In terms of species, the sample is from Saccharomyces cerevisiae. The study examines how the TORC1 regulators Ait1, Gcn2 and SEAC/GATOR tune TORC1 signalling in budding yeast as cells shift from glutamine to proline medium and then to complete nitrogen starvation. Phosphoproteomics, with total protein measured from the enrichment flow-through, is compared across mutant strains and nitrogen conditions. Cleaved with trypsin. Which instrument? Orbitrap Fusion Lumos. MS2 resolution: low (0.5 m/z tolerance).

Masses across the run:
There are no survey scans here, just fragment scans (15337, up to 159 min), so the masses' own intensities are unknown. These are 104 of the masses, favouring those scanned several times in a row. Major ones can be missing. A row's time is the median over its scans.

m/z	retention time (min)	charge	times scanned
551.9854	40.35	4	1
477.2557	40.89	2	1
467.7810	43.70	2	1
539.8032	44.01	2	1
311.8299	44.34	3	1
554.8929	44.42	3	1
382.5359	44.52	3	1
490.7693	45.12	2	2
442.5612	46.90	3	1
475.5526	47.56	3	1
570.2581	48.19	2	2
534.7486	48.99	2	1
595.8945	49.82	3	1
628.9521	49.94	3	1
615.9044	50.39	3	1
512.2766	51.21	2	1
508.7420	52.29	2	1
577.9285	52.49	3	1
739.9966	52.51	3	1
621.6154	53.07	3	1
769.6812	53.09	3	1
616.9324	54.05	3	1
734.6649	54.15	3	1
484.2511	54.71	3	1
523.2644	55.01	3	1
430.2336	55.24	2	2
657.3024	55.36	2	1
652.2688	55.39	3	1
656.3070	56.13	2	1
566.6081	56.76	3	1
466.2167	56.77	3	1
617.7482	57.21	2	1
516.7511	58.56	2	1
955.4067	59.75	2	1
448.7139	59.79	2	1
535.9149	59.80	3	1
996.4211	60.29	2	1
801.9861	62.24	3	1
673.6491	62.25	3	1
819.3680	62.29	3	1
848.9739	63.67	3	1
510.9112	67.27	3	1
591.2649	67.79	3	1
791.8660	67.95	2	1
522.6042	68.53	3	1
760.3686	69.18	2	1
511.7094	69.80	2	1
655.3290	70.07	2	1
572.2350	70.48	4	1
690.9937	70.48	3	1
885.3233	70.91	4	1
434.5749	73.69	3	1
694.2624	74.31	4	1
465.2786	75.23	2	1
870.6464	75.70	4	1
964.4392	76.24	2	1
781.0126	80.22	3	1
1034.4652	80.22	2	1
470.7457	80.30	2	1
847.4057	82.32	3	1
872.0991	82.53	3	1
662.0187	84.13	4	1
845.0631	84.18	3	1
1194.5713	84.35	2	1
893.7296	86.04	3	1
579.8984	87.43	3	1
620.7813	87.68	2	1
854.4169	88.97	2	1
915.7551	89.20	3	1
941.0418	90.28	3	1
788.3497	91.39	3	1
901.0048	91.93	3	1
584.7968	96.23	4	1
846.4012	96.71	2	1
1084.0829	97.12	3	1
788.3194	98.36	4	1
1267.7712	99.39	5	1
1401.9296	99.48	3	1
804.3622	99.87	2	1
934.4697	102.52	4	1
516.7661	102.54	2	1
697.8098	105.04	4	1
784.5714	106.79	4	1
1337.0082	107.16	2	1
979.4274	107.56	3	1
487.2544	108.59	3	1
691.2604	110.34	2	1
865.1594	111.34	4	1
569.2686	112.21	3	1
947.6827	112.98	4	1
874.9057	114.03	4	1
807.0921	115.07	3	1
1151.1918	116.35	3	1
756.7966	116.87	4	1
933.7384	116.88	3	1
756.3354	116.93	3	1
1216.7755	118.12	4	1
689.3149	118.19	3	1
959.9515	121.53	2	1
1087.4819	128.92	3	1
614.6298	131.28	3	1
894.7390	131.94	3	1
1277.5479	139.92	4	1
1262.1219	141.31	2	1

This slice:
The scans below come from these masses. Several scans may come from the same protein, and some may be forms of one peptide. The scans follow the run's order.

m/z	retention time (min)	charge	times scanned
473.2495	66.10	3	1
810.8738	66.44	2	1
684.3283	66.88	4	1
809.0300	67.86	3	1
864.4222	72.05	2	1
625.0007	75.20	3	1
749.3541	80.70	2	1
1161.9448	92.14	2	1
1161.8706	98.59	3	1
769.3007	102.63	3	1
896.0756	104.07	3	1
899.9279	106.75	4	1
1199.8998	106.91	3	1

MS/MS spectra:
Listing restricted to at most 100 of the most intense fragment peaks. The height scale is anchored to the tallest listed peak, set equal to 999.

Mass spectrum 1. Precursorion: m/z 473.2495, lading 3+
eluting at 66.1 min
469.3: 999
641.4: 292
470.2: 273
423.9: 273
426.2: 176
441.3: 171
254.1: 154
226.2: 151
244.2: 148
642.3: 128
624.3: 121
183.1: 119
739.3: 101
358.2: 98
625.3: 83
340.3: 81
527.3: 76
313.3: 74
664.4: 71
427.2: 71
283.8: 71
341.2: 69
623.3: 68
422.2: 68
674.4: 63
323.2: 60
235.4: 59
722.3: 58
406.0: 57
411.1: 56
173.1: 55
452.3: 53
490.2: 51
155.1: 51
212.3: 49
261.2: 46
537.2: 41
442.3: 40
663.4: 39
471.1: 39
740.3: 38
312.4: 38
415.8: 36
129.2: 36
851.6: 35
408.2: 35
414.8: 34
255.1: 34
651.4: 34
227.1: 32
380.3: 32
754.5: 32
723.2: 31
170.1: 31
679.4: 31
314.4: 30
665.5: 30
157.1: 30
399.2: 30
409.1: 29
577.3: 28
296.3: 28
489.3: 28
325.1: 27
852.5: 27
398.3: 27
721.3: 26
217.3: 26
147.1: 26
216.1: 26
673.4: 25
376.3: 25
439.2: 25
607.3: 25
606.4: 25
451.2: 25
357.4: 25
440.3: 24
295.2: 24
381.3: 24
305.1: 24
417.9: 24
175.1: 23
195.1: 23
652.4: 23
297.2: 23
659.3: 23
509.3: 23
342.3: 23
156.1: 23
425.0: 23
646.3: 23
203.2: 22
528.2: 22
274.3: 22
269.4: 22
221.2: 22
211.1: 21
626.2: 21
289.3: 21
Fragment matches:
147.1  y1 +K
244.2  y2 +P
411.1  y3 +S[Phospho]
625.3  y5 +TL
739.3  y6 +N
254.1  b2 +RP
469.3  b4 +SQ
679.4  b6 +PL
340.3  b6++
527.3  y5-H3PO4
641.4  y6-H3PO4
754.5  y7-H3PO4
426.2  y4-H3PO4 or y8-H3PO4++
470.2  b4 13C
528.2  y5-H3PO4 13C
626.2  y5 13C
642.3  y6-H3PO4 13C
740.3  y6 13C
Rank 1: RPSQPLNTLS[Phospho]PK
How sure: 95%
Close rivals: RPSQPLNT[Phospho]LSPK, probability 5%
These differ only in where the modification sits.
Protein: Nucleus-vacuole junction protein 2 (NVJ2, Q06833)

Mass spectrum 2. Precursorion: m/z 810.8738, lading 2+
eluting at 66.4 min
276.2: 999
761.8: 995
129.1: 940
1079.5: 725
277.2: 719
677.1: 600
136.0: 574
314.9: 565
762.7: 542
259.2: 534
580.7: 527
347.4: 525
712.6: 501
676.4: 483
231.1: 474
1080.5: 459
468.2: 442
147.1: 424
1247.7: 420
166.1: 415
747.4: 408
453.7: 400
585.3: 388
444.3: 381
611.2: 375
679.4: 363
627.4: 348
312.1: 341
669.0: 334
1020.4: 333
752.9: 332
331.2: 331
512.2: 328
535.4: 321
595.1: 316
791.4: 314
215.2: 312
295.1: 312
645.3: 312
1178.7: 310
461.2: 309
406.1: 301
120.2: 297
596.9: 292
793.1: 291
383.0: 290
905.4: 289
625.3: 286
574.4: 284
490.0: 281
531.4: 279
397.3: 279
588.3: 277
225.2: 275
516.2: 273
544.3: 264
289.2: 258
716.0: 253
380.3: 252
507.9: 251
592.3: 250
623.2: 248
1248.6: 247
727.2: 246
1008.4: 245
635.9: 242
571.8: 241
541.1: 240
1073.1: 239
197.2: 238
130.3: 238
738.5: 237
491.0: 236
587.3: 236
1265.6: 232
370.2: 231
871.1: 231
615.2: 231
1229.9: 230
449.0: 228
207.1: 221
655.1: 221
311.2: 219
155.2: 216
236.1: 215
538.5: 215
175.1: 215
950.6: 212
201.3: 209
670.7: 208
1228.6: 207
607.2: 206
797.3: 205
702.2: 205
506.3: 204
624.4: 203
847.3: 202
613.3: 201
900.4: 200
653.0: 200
Fragment matches:
147.1  y1 +K
461.2  y4 +NSL
676.4  y6 +SQ
791.4  y7 +D
905.4  y8 +N
1079.5  y10 +SS
1178.7  y11 +V
276.2  b2 +KF
129.1  y1-H2O
1247.7  y12-H3PO4
259.2  b2-NH3
444.3  b4-H3PO4
611.2  b5-H2O
847.3  b8-H3PO4
531.4  b5-H3PO4 or y10-H2O++
761.8  precursor-H3PO4++
120.2  imm F
1080.5  y10 13C
1248.6  y12-H3PO4 13C
Rank 1: KFS[Phospho]VSSNDSQNSLK
How sure: 95%
Protein: Nucleus-vacuole junction protein 2 (NVJ2, Q06833)

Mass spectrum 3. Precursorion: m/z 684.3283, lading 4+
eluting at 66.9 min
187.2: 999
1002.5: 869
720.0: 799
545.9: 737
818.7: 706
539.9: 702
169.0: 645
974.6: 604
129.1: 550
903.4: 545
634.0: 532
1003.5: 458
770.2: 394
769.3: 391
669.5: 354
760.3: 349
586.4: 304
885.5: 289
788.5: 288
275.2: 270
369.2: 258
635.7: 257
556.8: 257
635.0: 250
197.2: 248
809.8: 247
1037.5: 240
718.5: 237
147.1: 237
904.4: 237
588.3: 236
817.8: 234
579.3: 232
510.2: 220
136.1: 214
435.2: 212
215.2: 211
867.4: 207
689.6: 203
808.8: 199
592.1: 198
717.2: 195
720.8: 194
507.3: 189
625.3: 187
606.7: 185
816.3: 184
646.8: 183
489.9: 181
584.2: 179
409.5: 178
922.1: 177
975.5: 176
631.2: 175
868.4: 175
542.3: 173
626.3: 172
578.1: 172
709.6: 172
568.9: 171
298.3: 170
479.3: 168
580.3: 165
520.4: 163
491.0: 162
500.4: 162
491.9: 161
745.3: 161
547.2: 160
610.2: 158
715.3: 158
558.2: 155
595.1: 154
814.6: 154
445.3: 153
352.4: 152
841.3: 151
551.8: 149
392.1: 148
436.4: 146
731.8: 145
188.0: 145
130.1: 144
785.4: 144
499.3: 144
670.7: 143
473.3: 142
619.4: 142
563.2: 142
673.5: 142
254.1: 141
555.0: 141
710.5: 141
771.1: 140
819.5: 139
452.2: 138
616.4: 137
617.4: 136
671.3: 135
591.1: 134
Fragment matches:
147.1  y1 +K
275.2  y2 +K
473.3  y4 +VV
588.3  y5 +D
539.9  y9++
718.5  y13++
769.3  y14++ +T
818.7  y15++ +V
215.2  b2 +DV
715.3  b6
816.3  b7 +T
903.4  b8 +S
1002.5  b9 +V
129.1  y1-H2O
1037.5  y10-H3PO4
634.0  y12-H3PO4++
669.5  y13-H3PO4++
720.0  y14-H3PO4++
187.2  a2
545.9  y15+++ or y16-H3PO4+++
904.4  b8 13C
1003.5  b9 13C
Rank 1: DVDDNRTSVPVTATQGS[Phospho]GHEDVVKK
How sure: 80%
Close rivals: DVDDNRTSVPVTAT[Phospho]QGSGHEDVVKK, probability 20%
These differ only in where the modification sits.
Protein: Uncharacterized protein YHR097C (YHR097C, P38809)

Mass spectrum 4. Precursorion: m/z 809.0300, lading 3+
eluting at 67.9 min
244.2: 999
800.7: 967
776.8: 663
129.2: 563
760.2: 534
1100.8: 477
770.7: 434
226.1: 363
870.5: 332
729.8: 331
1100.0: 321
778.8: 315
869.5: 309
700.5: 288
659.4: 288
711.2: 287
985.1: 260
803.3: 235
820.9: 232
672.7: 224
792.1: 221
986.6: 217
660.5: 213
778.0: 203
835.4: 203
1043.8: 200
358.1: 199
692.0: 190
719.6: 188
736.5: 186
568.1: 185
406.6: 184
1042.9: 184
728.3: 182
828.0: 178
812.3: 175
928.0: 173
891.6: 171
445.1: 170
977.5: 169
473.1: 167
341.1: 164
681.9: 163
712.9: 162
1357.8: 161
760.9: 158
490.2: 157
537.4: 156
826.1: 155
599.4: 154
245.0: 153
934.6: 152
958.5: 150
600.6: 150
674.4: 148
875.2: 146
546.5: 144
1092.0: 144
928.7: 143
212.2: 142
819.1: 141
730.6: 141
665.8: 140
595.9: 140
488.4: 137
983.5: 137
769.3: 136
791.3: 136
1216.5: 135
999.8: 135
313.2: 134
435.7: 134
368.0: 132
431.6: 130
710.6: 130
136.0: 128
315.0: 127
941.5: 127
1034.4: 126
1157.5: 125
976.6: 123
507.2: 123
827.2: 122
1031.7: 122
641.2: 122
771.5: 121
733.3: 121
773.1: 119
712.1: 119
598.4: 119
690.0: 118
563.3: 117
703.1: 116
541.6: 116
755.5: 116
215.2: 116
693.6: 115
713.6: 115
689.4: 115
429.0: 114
Fragment matches:
244.2  y2 +PK
445.1  y4 +SN
659.4  y6 +LT
869.5  y8 +PI
983.5  y9 +N
800.7  y14++
473.1  b4
711.2  b6 +S[Phospho]A
826.1  b7 +D
778.8  b13++
129.2  y1-H2O
1100.0  y20-H3PO4++
507.2  b9-H3PO4++
729.8  b13-H3PO4++
891.6  b16-H3PO4++
215.2  a2
226.1  y2-H2O or b2-NH3
341.1  b3-NH3 or y3-NH3
358.1  b3 or y3
1034.4  b18++ or y18++
776.8  precursor-H3PO4+++
803.3  precursor-H2O+++
712.1  b6 13C
Rank 1: KNDDS[Phospho]ADERESDNPILTSNPK
How sure: 95%
Protein: Nucleus-vacuole junction protein 2 (NVJ2, Q06833)

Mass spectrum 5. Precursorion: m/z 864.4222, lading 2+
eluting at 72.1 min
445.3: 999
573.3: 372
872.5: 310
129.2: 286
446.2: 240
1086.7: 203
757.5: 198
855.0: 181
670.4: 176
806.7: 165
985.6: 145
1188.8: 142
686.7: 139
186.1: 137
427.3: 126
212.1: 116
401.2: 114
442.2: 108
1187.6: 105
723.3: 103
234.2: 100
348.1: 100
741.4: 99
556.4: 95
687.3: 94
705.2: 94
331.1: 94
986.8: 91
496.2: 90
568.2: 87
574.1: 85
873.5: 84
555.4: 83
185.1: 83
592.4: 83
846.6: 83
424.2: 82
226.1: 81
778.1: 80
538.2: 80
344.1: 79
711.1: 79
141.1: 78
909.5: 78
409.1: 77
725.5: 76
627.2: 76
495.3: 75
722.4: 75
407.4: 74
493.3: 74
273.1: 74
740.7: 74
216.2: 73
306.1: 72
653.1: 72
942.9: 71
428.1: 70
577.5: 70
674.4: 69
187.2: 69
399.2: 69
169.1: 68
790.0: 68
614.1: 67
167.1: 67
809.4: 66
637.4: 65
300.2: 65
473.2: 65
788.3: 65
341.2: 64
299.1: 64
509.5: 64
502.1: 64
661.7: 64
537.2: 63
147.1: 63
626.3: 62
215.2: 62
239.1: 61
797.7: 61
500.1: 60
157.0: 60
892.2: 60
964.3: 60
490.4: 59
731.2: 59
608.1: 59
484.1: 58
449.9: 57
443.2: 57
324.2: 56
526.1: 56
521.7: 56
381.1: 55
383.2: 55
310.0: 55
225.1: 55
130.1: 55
Fragment matches:
147.1  y1 +K
234.2  y2 +S
348.1  y3 +N
445.3  y4 +P
573.3  y5 +K
757.5  y7 +AI
872.5  y8 +D
985.6  y9 +L
493.3  y9++
1086.7  y10 +T
1187.6  y11 +T
186.1  b2 +AN
273.1  b3 +S
129.2  y1-H2O
216.2  y2-H2O
331.1  y3-NH3
427.3  y4-H2O
555.4  y5-H2O
556.4  y5-NH3
169.1  b2-NH3
443.2  b5-H3PO4
446.2  y4 13C
986.8  y9 13C
Rank 1: ANSS[Phospho]TTTLDAIKPNSK
How sure: 50%
Close rivals: ANSST[Phospho]TTLDAIKPNSK, probability 35%; ANS[Phospho]STTTLDAIKPNSK, probability 10%
These differ only in where the modification sits.
Protein: Uncharacterized protein YHR097C (YHR097C, P38809)

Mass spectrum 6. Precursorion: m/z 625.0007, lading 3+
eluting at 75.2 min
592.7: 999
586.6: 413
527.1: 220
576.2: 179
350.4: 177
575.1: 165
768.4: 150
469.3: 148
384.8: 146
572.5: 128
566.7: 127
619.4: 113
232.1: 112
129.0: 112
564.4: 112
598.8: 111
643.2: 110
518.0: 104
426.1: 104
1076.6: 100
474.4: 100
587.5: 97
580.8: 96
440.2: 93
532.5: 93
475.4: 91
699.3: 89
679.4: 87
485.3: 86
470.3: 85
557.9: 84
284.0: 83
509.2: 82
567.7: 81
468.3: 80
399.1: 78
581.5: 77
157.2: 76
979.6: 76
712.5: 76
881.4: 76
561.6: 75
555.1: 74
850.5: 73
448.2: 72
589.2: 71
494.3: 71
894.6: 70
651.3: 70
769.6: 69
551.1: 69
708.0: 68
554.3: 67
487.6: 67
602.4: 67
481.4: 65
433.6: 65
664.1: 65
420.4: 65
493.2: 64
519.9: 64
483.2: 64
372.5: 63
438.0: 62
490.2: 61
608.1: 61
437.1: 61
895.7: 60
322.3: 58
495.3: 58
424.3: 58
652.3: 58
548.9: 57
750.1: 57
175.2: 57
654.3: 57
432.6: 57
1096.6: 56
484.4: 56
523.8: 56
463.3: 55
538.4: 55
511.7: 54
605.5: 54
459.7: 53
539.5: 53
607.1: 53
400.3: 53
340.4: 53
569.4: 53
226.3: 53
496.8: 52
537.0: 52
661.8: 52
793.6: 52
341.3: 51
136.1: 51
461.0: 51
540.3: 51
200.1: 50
Compared with scan 1, the neutral mass is about 455.25 Da heavier. Recurring here: that scan's b4 and b6. Shifted by that mass: scan 1's y1 to 602.4 (y5 here), y2 to 699.3 (y6 here).
Fragment matches:
175.2  y1 +R
232.1  y2 +G
474.4  y4 +LE
602.4  y5 +K
699.3  y6 +P
350.4  y6++
979.6  y8 +LS[Phospho]
469.3  b4
284.0  b5++ +P
679.4  b6 +L
793.6  b7 +N
894.6  b8 +T
768.4  y7-H3PO4
384.8  y7-H3PO4++
1076.6  b10-H3PO4
708.0  b13-H3PO4++
592.7  precursor-H3PO4+++
619.4  precursor-H2O+++
Rank 1: RPSQPLNTLS[Phospho]PKLEGR
How sure: 99%
Protein: Nucleus-vacuole junction protein 2 (NVJ2, Q06833)

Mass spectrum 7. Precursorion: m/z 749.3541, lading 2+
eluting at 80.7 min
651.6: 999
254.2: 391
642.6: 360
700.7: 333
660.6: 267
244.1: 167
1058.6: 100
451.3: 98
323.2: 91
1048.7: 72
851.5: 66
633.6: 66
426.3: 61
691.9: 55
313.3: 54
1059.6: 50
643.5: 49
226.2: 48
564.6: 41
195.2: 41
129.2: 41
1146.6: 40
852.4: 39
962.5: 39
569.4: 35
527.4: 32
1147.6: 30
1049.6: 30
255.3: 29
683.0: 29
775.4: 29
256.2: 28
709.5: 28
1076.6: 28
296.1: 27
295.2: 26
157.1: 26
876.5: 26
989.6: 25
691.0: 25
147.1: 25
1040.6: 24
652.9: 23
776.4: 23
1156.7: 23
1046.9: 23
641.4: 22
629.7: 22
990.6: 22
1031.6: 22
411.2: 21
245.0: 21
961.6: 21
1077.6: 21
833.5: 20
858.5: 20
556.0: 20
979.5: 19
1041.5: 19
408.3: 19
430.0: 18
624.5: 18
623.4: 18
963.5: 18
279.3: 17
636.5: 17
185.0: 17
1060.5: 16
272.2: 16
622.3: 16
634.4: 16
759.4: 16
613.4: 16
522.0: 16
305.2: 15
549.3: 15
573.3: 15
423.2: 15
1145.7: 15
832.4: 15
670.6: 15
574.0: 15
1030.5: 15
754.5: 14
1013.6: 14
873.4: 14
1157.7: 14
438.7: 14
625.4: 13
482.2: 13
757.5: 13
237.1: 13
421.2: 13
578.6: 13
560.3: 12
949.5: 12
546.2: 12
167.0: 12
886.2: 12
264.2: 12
Compared with scan 1, this peptide measures about 79.97 Da heavier. Shared peaks include that scan's b2, y1, y2 and y3.
Fragment matches:
147.1  y1 +K
244.1  y2 +P
411.2  y3 +S[Phospho]
254.2  b2 +RP
313.3  y3-H3PO4
426.3  y4-H3PO4
527.4  y5-H3PO4
641.4  y6-H3PO4
754.5  y7-H3PO4
851.5  y8-H3PO4
979.5  y9-H3PO4
1146.6  y10-H3PO4
323.2  b3-H3PO4
451.3  b4-H3PO4
775.4  b7-H3PO4
876.5  b8-H3PO4
989.6  b9-H3PO4
1156.7  b10-H3PO4
700.7  precursor-H3PO4++
1147.6  y10-H3PO4 13C
1157.7  b10-H3PO4 13C
Rank 1: RPS[Phospho]QPLNTLS[Phospho]PK
How sure: 99%
Protein: Nucleus-vacuole junction protein 2 (NVJ2, Q06833)

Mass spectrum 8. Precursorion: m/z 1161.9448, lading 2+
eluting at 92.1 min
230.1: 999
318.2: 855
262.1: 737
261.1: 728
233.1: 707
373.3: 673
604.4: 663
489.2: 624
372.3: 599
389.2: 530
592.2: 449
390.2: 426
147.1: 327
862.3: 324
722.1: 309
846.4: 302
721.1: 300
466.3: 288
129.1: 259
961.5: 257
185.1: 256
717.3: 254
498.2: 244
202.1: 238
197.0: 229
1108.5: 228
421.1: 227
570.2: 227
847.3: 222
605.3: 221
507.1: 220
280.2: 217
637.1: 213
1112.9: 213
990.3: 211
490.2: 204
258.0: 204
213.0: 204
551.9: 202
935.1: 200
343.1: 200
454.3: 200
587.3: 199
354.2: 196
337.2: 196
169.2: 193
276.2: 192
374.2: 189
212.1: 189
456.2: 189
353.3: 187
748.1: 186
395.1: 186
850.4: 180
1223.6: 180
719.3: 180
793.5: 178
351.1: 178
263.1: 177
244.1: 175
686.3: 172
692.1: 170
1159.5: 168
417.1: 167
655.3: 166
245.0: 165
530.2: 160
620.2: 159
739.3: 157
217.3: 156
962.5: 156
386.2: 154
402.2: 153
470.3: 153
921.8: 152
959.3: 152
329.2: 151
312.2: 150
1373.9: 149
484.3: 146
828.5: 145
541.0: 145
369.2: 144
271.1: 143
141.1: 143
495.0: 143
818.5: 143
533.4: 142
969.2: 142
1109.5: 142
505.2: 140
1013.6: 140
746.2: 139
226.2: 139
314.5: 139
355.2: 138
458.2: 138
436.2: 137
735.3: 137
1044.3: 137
Fragment matches:
147.1  y1 +K
262.1  y2 +D
390.2  y3 +Q
489.2  y4 +V
604.4  y5 +D
717.3  y6 +I
846.4  y7 +E
961.5  y8 +D
1108.5  y9 +M[Oxidation]
1223.6  y10 +D
230.1  b2 +DN
329.2  b3 +V
386.2  b4 +G
587.3  b6 +NS
129.1  y1-H2O
244.1  y2-H2O
212.1  b2-H2O
213.0  b2-NH3
312.2  b3-NH3
369.2  b4-NH3
570.2  b6-NH3
202.1  a2
490.2  y4 13C
605.3  y5 13C
962.5  y8 13C
1109.5  y9 13C
Rank 1: DNVGNSS[Phospho]DTEDM[Oxidation]DEIDVQDK picked at isotope +1
How sure: 50%
Close rivals: DNVGNSSDT[Phospho]EDM[Oxidation]DEIDVQDK picked at isotope +1, probability 45%; DNVGNS[Phospho]SDTEDM[Oxidation]DEIDVQDK picked at isotope +1, probability 5%
These differ only in where the modification sits.
Protein: Nucleus-vacuole junction protein 2 (NVJ2, Q06833)

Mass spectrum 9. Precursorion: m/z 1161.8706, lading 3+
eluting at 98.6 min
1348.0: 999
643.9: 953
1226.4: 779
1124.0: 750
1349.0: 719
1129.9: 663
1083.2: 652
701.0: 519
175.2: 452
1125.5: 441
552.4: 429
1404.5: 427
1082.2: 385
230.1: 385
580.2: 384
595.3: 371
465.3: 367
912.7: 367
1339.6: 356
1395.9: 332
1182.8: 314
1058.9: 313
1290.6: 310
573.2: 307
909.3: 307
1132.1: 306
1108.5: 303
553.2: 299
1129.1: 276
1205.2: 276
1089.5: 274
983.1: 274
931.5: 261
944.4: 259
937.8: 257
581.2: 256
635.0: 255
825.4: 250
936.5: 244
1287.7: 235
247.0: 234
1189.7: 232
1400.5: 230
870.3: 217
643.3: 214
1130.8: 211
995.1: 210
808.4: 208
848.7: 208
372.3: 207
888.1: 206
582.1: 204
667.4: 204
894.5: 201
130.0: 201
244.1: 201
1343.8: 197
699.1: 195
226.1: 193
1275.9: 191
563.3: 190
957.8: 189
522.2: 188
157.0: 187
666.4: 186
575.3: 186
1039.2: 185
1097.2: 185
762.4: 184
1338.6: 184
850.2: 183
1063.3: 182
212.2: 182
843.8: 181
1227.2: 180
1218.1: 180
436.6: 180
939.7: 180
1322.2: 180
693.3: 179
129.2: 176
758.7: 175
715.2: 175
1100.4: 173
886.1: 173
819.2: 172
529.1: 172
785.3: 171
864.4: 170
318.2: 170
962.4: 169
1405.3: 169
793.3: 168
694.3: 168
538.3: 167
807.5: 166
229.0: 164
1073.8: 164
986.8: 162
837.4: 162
Fragment matches:
175.2  y1 +R
573.2  y5
465.3  y8++ +SLR
1400.5  y12
701.0  y12++
850.2  y22+++
1395.9  y24++ +NE
580.2  b5
693.3  b6 +I
807.5  b7 +N
157.0  y1-H2O
825.4  y7-NH3
1082.2  y19-H3PO4++
Rank 1: VNNDHINESTVSSQYLS[Phospho]DDNELSLRPATER
How sure: 40%
Close rivals: VNNDHINESTVS[Phospho]SQYLSDDNELSLRPATER, probability 25%; VNNDHINESTVSS[Phospho]QYLSDDNELSLRPATER, probability 20%
These differ only in where the modification sits.
Protein: Transposon Ty2-DR1 Gag polyprotein (TY2A-DR1, Q12392) (or a close relative)

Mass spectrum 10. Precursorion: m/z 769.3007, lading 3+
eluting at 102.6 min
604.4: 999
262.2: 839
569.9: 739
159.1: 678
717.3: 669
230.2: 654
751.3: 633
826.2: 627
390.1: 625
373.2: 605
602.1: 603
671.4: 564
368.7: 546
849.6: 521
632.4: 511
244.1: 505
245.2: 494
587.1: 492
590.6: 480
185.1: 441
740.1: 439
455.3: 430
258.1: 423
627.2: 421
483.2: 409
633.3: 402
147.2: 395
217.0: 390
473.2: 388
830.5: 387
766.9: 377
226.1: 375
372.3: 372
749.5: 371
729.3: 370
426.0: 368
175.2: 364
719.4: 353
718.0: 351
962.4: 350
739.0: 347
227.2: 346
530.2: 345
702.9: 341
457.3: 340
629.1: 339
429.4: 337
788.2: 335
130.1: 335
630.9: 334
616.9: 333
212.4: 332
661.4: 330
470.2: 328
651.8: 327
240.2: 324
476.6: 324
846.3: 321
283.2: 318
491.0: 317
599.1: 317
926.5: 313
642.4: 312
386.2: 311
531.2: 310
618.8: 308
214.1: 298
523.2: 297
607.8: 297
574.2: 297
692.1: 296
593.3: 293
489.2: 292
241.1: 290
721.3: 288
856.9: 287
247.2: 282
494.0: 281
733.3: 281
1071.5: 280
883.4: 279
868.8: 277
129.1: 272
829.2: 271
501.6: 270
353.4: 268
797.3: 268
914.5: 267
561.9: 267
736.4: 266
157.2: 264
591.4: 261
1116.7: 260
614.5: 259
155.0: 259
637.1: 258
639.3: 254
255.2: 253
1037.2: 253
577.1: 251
Fragment matches:
147.2  y1 +K
262.2  y2 +D
390.1  y3 +Q
489.2  y4 +V
717.3  y6 +ID
846.3  y7 +E
719.4  y12++
230.2  b2 +DN
386.2  b4 +VG
587.1  b6 +NS
607.8  b11++
129.1  y1-H2O
501.6  b10-H3PO4++
1071.5  b19-H2O++
604.4  y5 or y10++
Rank 1: DNVGNSS[Phospho]DTEDMDEIDVQDK
How sure: 45%
Close rivals: DNVGNS[Phospho]SDTEDMDEIDVQDK, probability 35%; DNVGNSSDT[Phospho]EDMDEIDVQDK, probability 20%
These differ only in where the modification sits.
Protein: Nucleus-vacuole junction protein 2 (NVJ2, Q06833)

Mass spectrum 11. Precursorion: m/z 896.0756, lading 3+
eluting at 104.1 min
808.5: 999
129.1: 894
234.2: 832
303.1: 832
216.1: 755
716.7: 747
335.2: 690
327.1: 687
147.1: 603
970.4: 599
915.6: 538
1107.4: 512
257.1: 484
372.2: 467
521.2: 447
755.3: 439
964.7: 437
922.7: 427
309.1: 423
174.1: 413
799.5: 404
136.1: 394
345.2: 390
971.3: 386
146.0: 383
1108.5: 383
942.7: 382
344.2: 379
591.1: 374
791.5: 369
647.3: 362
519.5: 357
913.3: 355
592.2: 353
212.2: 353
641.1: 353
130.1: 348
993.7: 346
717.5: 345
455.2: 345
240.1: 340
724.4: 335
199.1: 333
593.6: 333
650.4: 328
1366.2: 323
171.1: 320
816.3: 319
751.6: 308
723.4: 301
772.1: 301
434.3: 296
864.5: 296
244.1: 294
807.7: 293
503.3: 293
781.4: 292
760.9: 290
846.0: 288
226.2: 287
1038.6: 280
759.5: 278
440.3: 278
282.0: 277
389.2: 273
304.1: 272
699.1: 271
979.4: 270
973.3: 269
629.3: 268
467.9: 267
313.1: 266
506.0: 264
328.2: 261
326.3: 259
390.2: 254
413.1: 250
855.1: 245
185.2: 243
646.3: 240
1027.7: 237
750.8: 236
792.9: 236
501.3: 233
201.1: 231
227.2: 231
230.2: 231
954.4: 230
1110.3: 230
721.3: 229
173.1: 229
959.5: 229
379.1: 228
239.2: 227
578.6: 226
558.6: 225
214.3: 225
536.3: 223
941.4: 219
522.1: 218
Fragment matches:
147.1  y1 +K
234.2  y2 +S
335.2  y3 +T
434.3  y4 +V
521.2  y5 +S
755.3  y7 +YA
913.3  y9 +SA
970.4  y10 +G
1107.4  y11 +H
716.7  y14++ +PNL
964.7  y18++
174.1  b1 +[Acetyl]-M
303.1  b2 +E
646.3  b5 +SQQ
129.1  y1-H2O
503.3  y5-H2O
750.8  y15-H3PO4++
629.3  b5-NH3
781.4  b13-H2O++
146.0  a1
136.1  imm Y
971.3  y10 13C
1108.5  y11 13C
Rank 1: [Acetyl]-MESQQLSQNS[Phospho]PNLHGSAYASVTSK
How sure: 98%
Protein: Transposon Ty2-DR1 Gag polyprotein (TY2A-DR1, Q12392) (or a close relative)

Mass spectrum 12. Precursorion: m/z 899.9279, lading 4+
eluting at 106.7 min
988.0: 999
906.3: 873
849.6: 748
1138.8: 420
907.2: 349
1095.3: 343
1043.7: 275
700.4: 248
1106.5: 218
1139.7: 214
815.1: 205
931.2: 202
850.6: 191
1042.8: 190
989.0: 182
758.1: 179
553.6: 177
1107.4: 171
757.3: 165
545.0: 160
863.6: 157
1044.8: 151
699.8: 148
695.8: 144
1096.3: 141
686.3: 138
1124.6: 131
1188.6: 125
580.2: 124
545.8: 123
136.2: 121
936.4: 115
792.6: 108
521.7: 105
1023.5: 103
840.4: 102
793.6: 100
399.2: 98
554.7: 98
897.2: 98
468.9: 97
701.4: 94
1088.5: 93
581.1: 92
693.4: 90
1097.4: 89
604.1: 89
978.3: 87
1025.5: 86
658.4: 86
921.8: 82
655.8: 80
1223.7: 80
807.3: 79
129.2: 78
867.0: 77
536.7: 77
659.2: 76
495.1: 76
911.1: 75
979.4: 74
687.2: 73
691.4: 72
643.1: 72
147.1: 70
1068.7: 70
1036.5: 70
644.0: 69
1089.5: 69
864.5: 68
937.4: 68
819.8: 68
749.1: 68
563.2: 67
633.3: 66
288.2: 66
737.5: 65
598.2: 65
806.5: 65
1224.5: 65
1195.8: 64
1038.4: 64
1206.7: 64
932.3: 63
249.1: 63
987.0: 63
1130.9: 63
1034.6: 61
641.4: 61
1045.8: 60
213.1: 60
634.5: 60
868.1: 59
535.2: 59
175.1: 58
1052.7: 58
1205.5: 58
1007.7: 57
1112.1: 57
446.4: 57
Fragment matches:
288.2  y2 +RI
686.3  y6
815.1  y14++
1036.5  y17++ +YLS[Phospho]
580.2  b5
693.4  b6 +I
807.3  b7 +N
936.4  b8 +E
468.9  b8++
1023.5  b9 +S
1124.6  b10 +T
1223.7  b11 +V
655.8  b12++ +S
399.2  y3-H2O
1025.5  y9-NH3
849.6  y15-H3PO4++
906.3  y16-H3PO4++
1095.3  y19-H3PO4++
1138.8  y20-H3PO4++
1106.5  b10-H2O
1205.5  b11-H2O
699.8  y12++ or b13++
1042.8  b18++ or y9
136.2  imm Y
687.2  y6 13C
937.4  b8 13C
1107.4  b10-H2O 13C
1224.5  b11 13C
Rank 1: VNNDHINESTVSSQYLS[Phospho]DDNELSLRPATERI
How sure: 95%
Protein: Transposon Ty2-DR1 Gag polyprotein (TY2A-DR1, Q12392) (or a close relative)

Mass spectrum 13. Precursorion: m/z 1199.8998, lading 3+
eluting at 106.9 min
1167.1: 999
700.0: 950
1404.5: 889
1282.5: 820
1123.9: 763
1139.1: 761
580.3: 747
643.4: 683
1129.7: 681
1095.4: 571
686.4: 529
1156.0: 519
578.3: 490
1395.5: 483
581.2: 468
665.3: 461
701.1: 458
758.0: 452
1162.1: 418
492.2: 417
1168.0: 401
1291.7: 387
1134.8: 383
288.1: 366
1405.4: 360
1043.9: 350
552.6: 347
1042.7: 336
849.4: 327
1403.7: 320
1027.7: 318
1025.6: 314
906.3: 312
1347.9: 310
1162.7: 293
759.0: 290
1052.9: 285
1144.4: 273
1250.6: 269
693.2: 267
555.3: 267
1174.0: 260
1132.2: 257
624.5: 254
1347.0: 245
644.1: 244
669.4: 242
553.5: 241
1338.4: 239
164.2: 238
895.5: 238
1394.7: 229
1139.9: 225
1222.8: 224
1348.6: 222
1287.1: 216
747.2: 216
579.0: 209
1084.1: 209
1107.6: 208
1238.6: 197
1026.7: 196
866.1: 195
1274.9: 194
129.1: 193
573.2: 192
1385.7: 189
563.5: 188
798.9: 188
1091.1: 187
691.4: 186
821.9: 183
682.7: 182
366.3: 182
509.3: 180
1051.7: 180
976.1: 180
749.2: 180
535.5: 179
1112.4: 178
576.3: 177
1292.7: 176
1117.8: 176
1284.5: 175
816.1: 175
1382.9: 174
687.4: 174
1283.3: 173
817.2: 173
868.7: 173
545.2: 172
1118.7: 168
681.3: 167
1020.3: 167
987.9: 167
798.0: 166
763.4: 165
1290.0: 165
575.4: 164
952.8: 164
Fragment matches:
288.1  y2 +RI
686.4  y6
1042.7  y9 +SLR
1144.4  y19++
1395.5  y24++
580.3  b5
693.2  b6 +I
669.4  y6-NH3
1238.6  y22-H3PO4++
976.1  b17-H2O++
763.4  b14++ or y19+++
1156.0  b30+++ or y10
1167.1  precursor-H3PO4+++
687.4  y6 13C
Rank 1: VNNDHINESTVSSQYLS[Phospho]DDNELSLRPATERI picked at isotope +1
How sure: 85%
Protein: Transposon Ty2-DR1 Gag polyprotein (TY2A-DR1, Q12392) (or a close relative)

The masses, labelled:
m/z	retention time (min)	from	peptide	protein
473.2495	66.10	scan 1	RPSQPLNTLS[Phospho]PK (site uncertain)	NVJ2
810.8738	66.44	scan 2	KFS[Phospho]VSSNDSQNSLK	NVJ2
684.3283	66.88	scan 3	DVDDNRTSVPVTATQGS[Phospho]GHEDVVKK (site uncertain)	YHR097C
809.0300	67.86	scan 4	KNDDS[Phospho]ADERESDNPILTSNPK	NVJ2
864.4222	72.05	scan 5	ANSS[Phospho]TTTLDAIKPNSK (site uncertain)	YHR097C
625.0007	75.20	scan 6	RPSQPLNTLS[Phospho]PKLEGR	NVJ2
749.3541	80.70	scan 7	RPS[Phospho]QPLNTLS[Phospho]PK	NVJ2
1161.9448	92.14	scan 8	DNVGNSS[Phospho]DTEDM[Oxidation]DEIDVQDK picked at isotope +1 (site uncertain)	NVJ2
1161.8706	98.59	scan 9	VNNDHINESTVSSQYLS[Phospho]DDNELSLRPATER (site uncertain)	TY2A-DR1 (or a close relative)
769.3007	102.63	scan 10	DNVGNSS[Phospho]DTEDMDEIDVQDK (site uncertain)	NVJ2
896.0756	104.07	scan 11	[Acetyl]-MESQQLSQNS[Phospho]PNLHGSAYASVTSK	TY2A-DR1 (or a close relative)
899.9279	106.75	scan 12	VNNDHINESTVSSQYLS[Phospho]DDNELSLRPATERI	TY2A-DR1 (or a close relative)
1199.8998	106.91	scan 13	VNNDHINESTVSSQYLS[Phospho]DDNELSLRPATERI picked at isotope +1	TY2A-DR1 (or a close relative)

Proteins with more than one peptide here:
- Scans 1, 2, 4, 6, 7, 8 and 10: 5 peptides of Nucleus-vacuole junction protein 2 (NVJ2, Q06833). These scans cover residues 616-656, 667-682 and 712-725 of its 770 residues.
- Scans 3 and 5: 2 peptides of Uncharacterized protein YHR097C (YHR097C, P38809). These scans cover residues 219-234 and 322-346 of its 366 residues.
- Scans 9, 11, 12 and 13: 3 peptides of Transposon Ty2-DR1 Gag polyprotein (TY2A-DR1, Q12392). These scans cover residues 1-24 and 408-438 of its 438 residues. Each could also come from a close relative.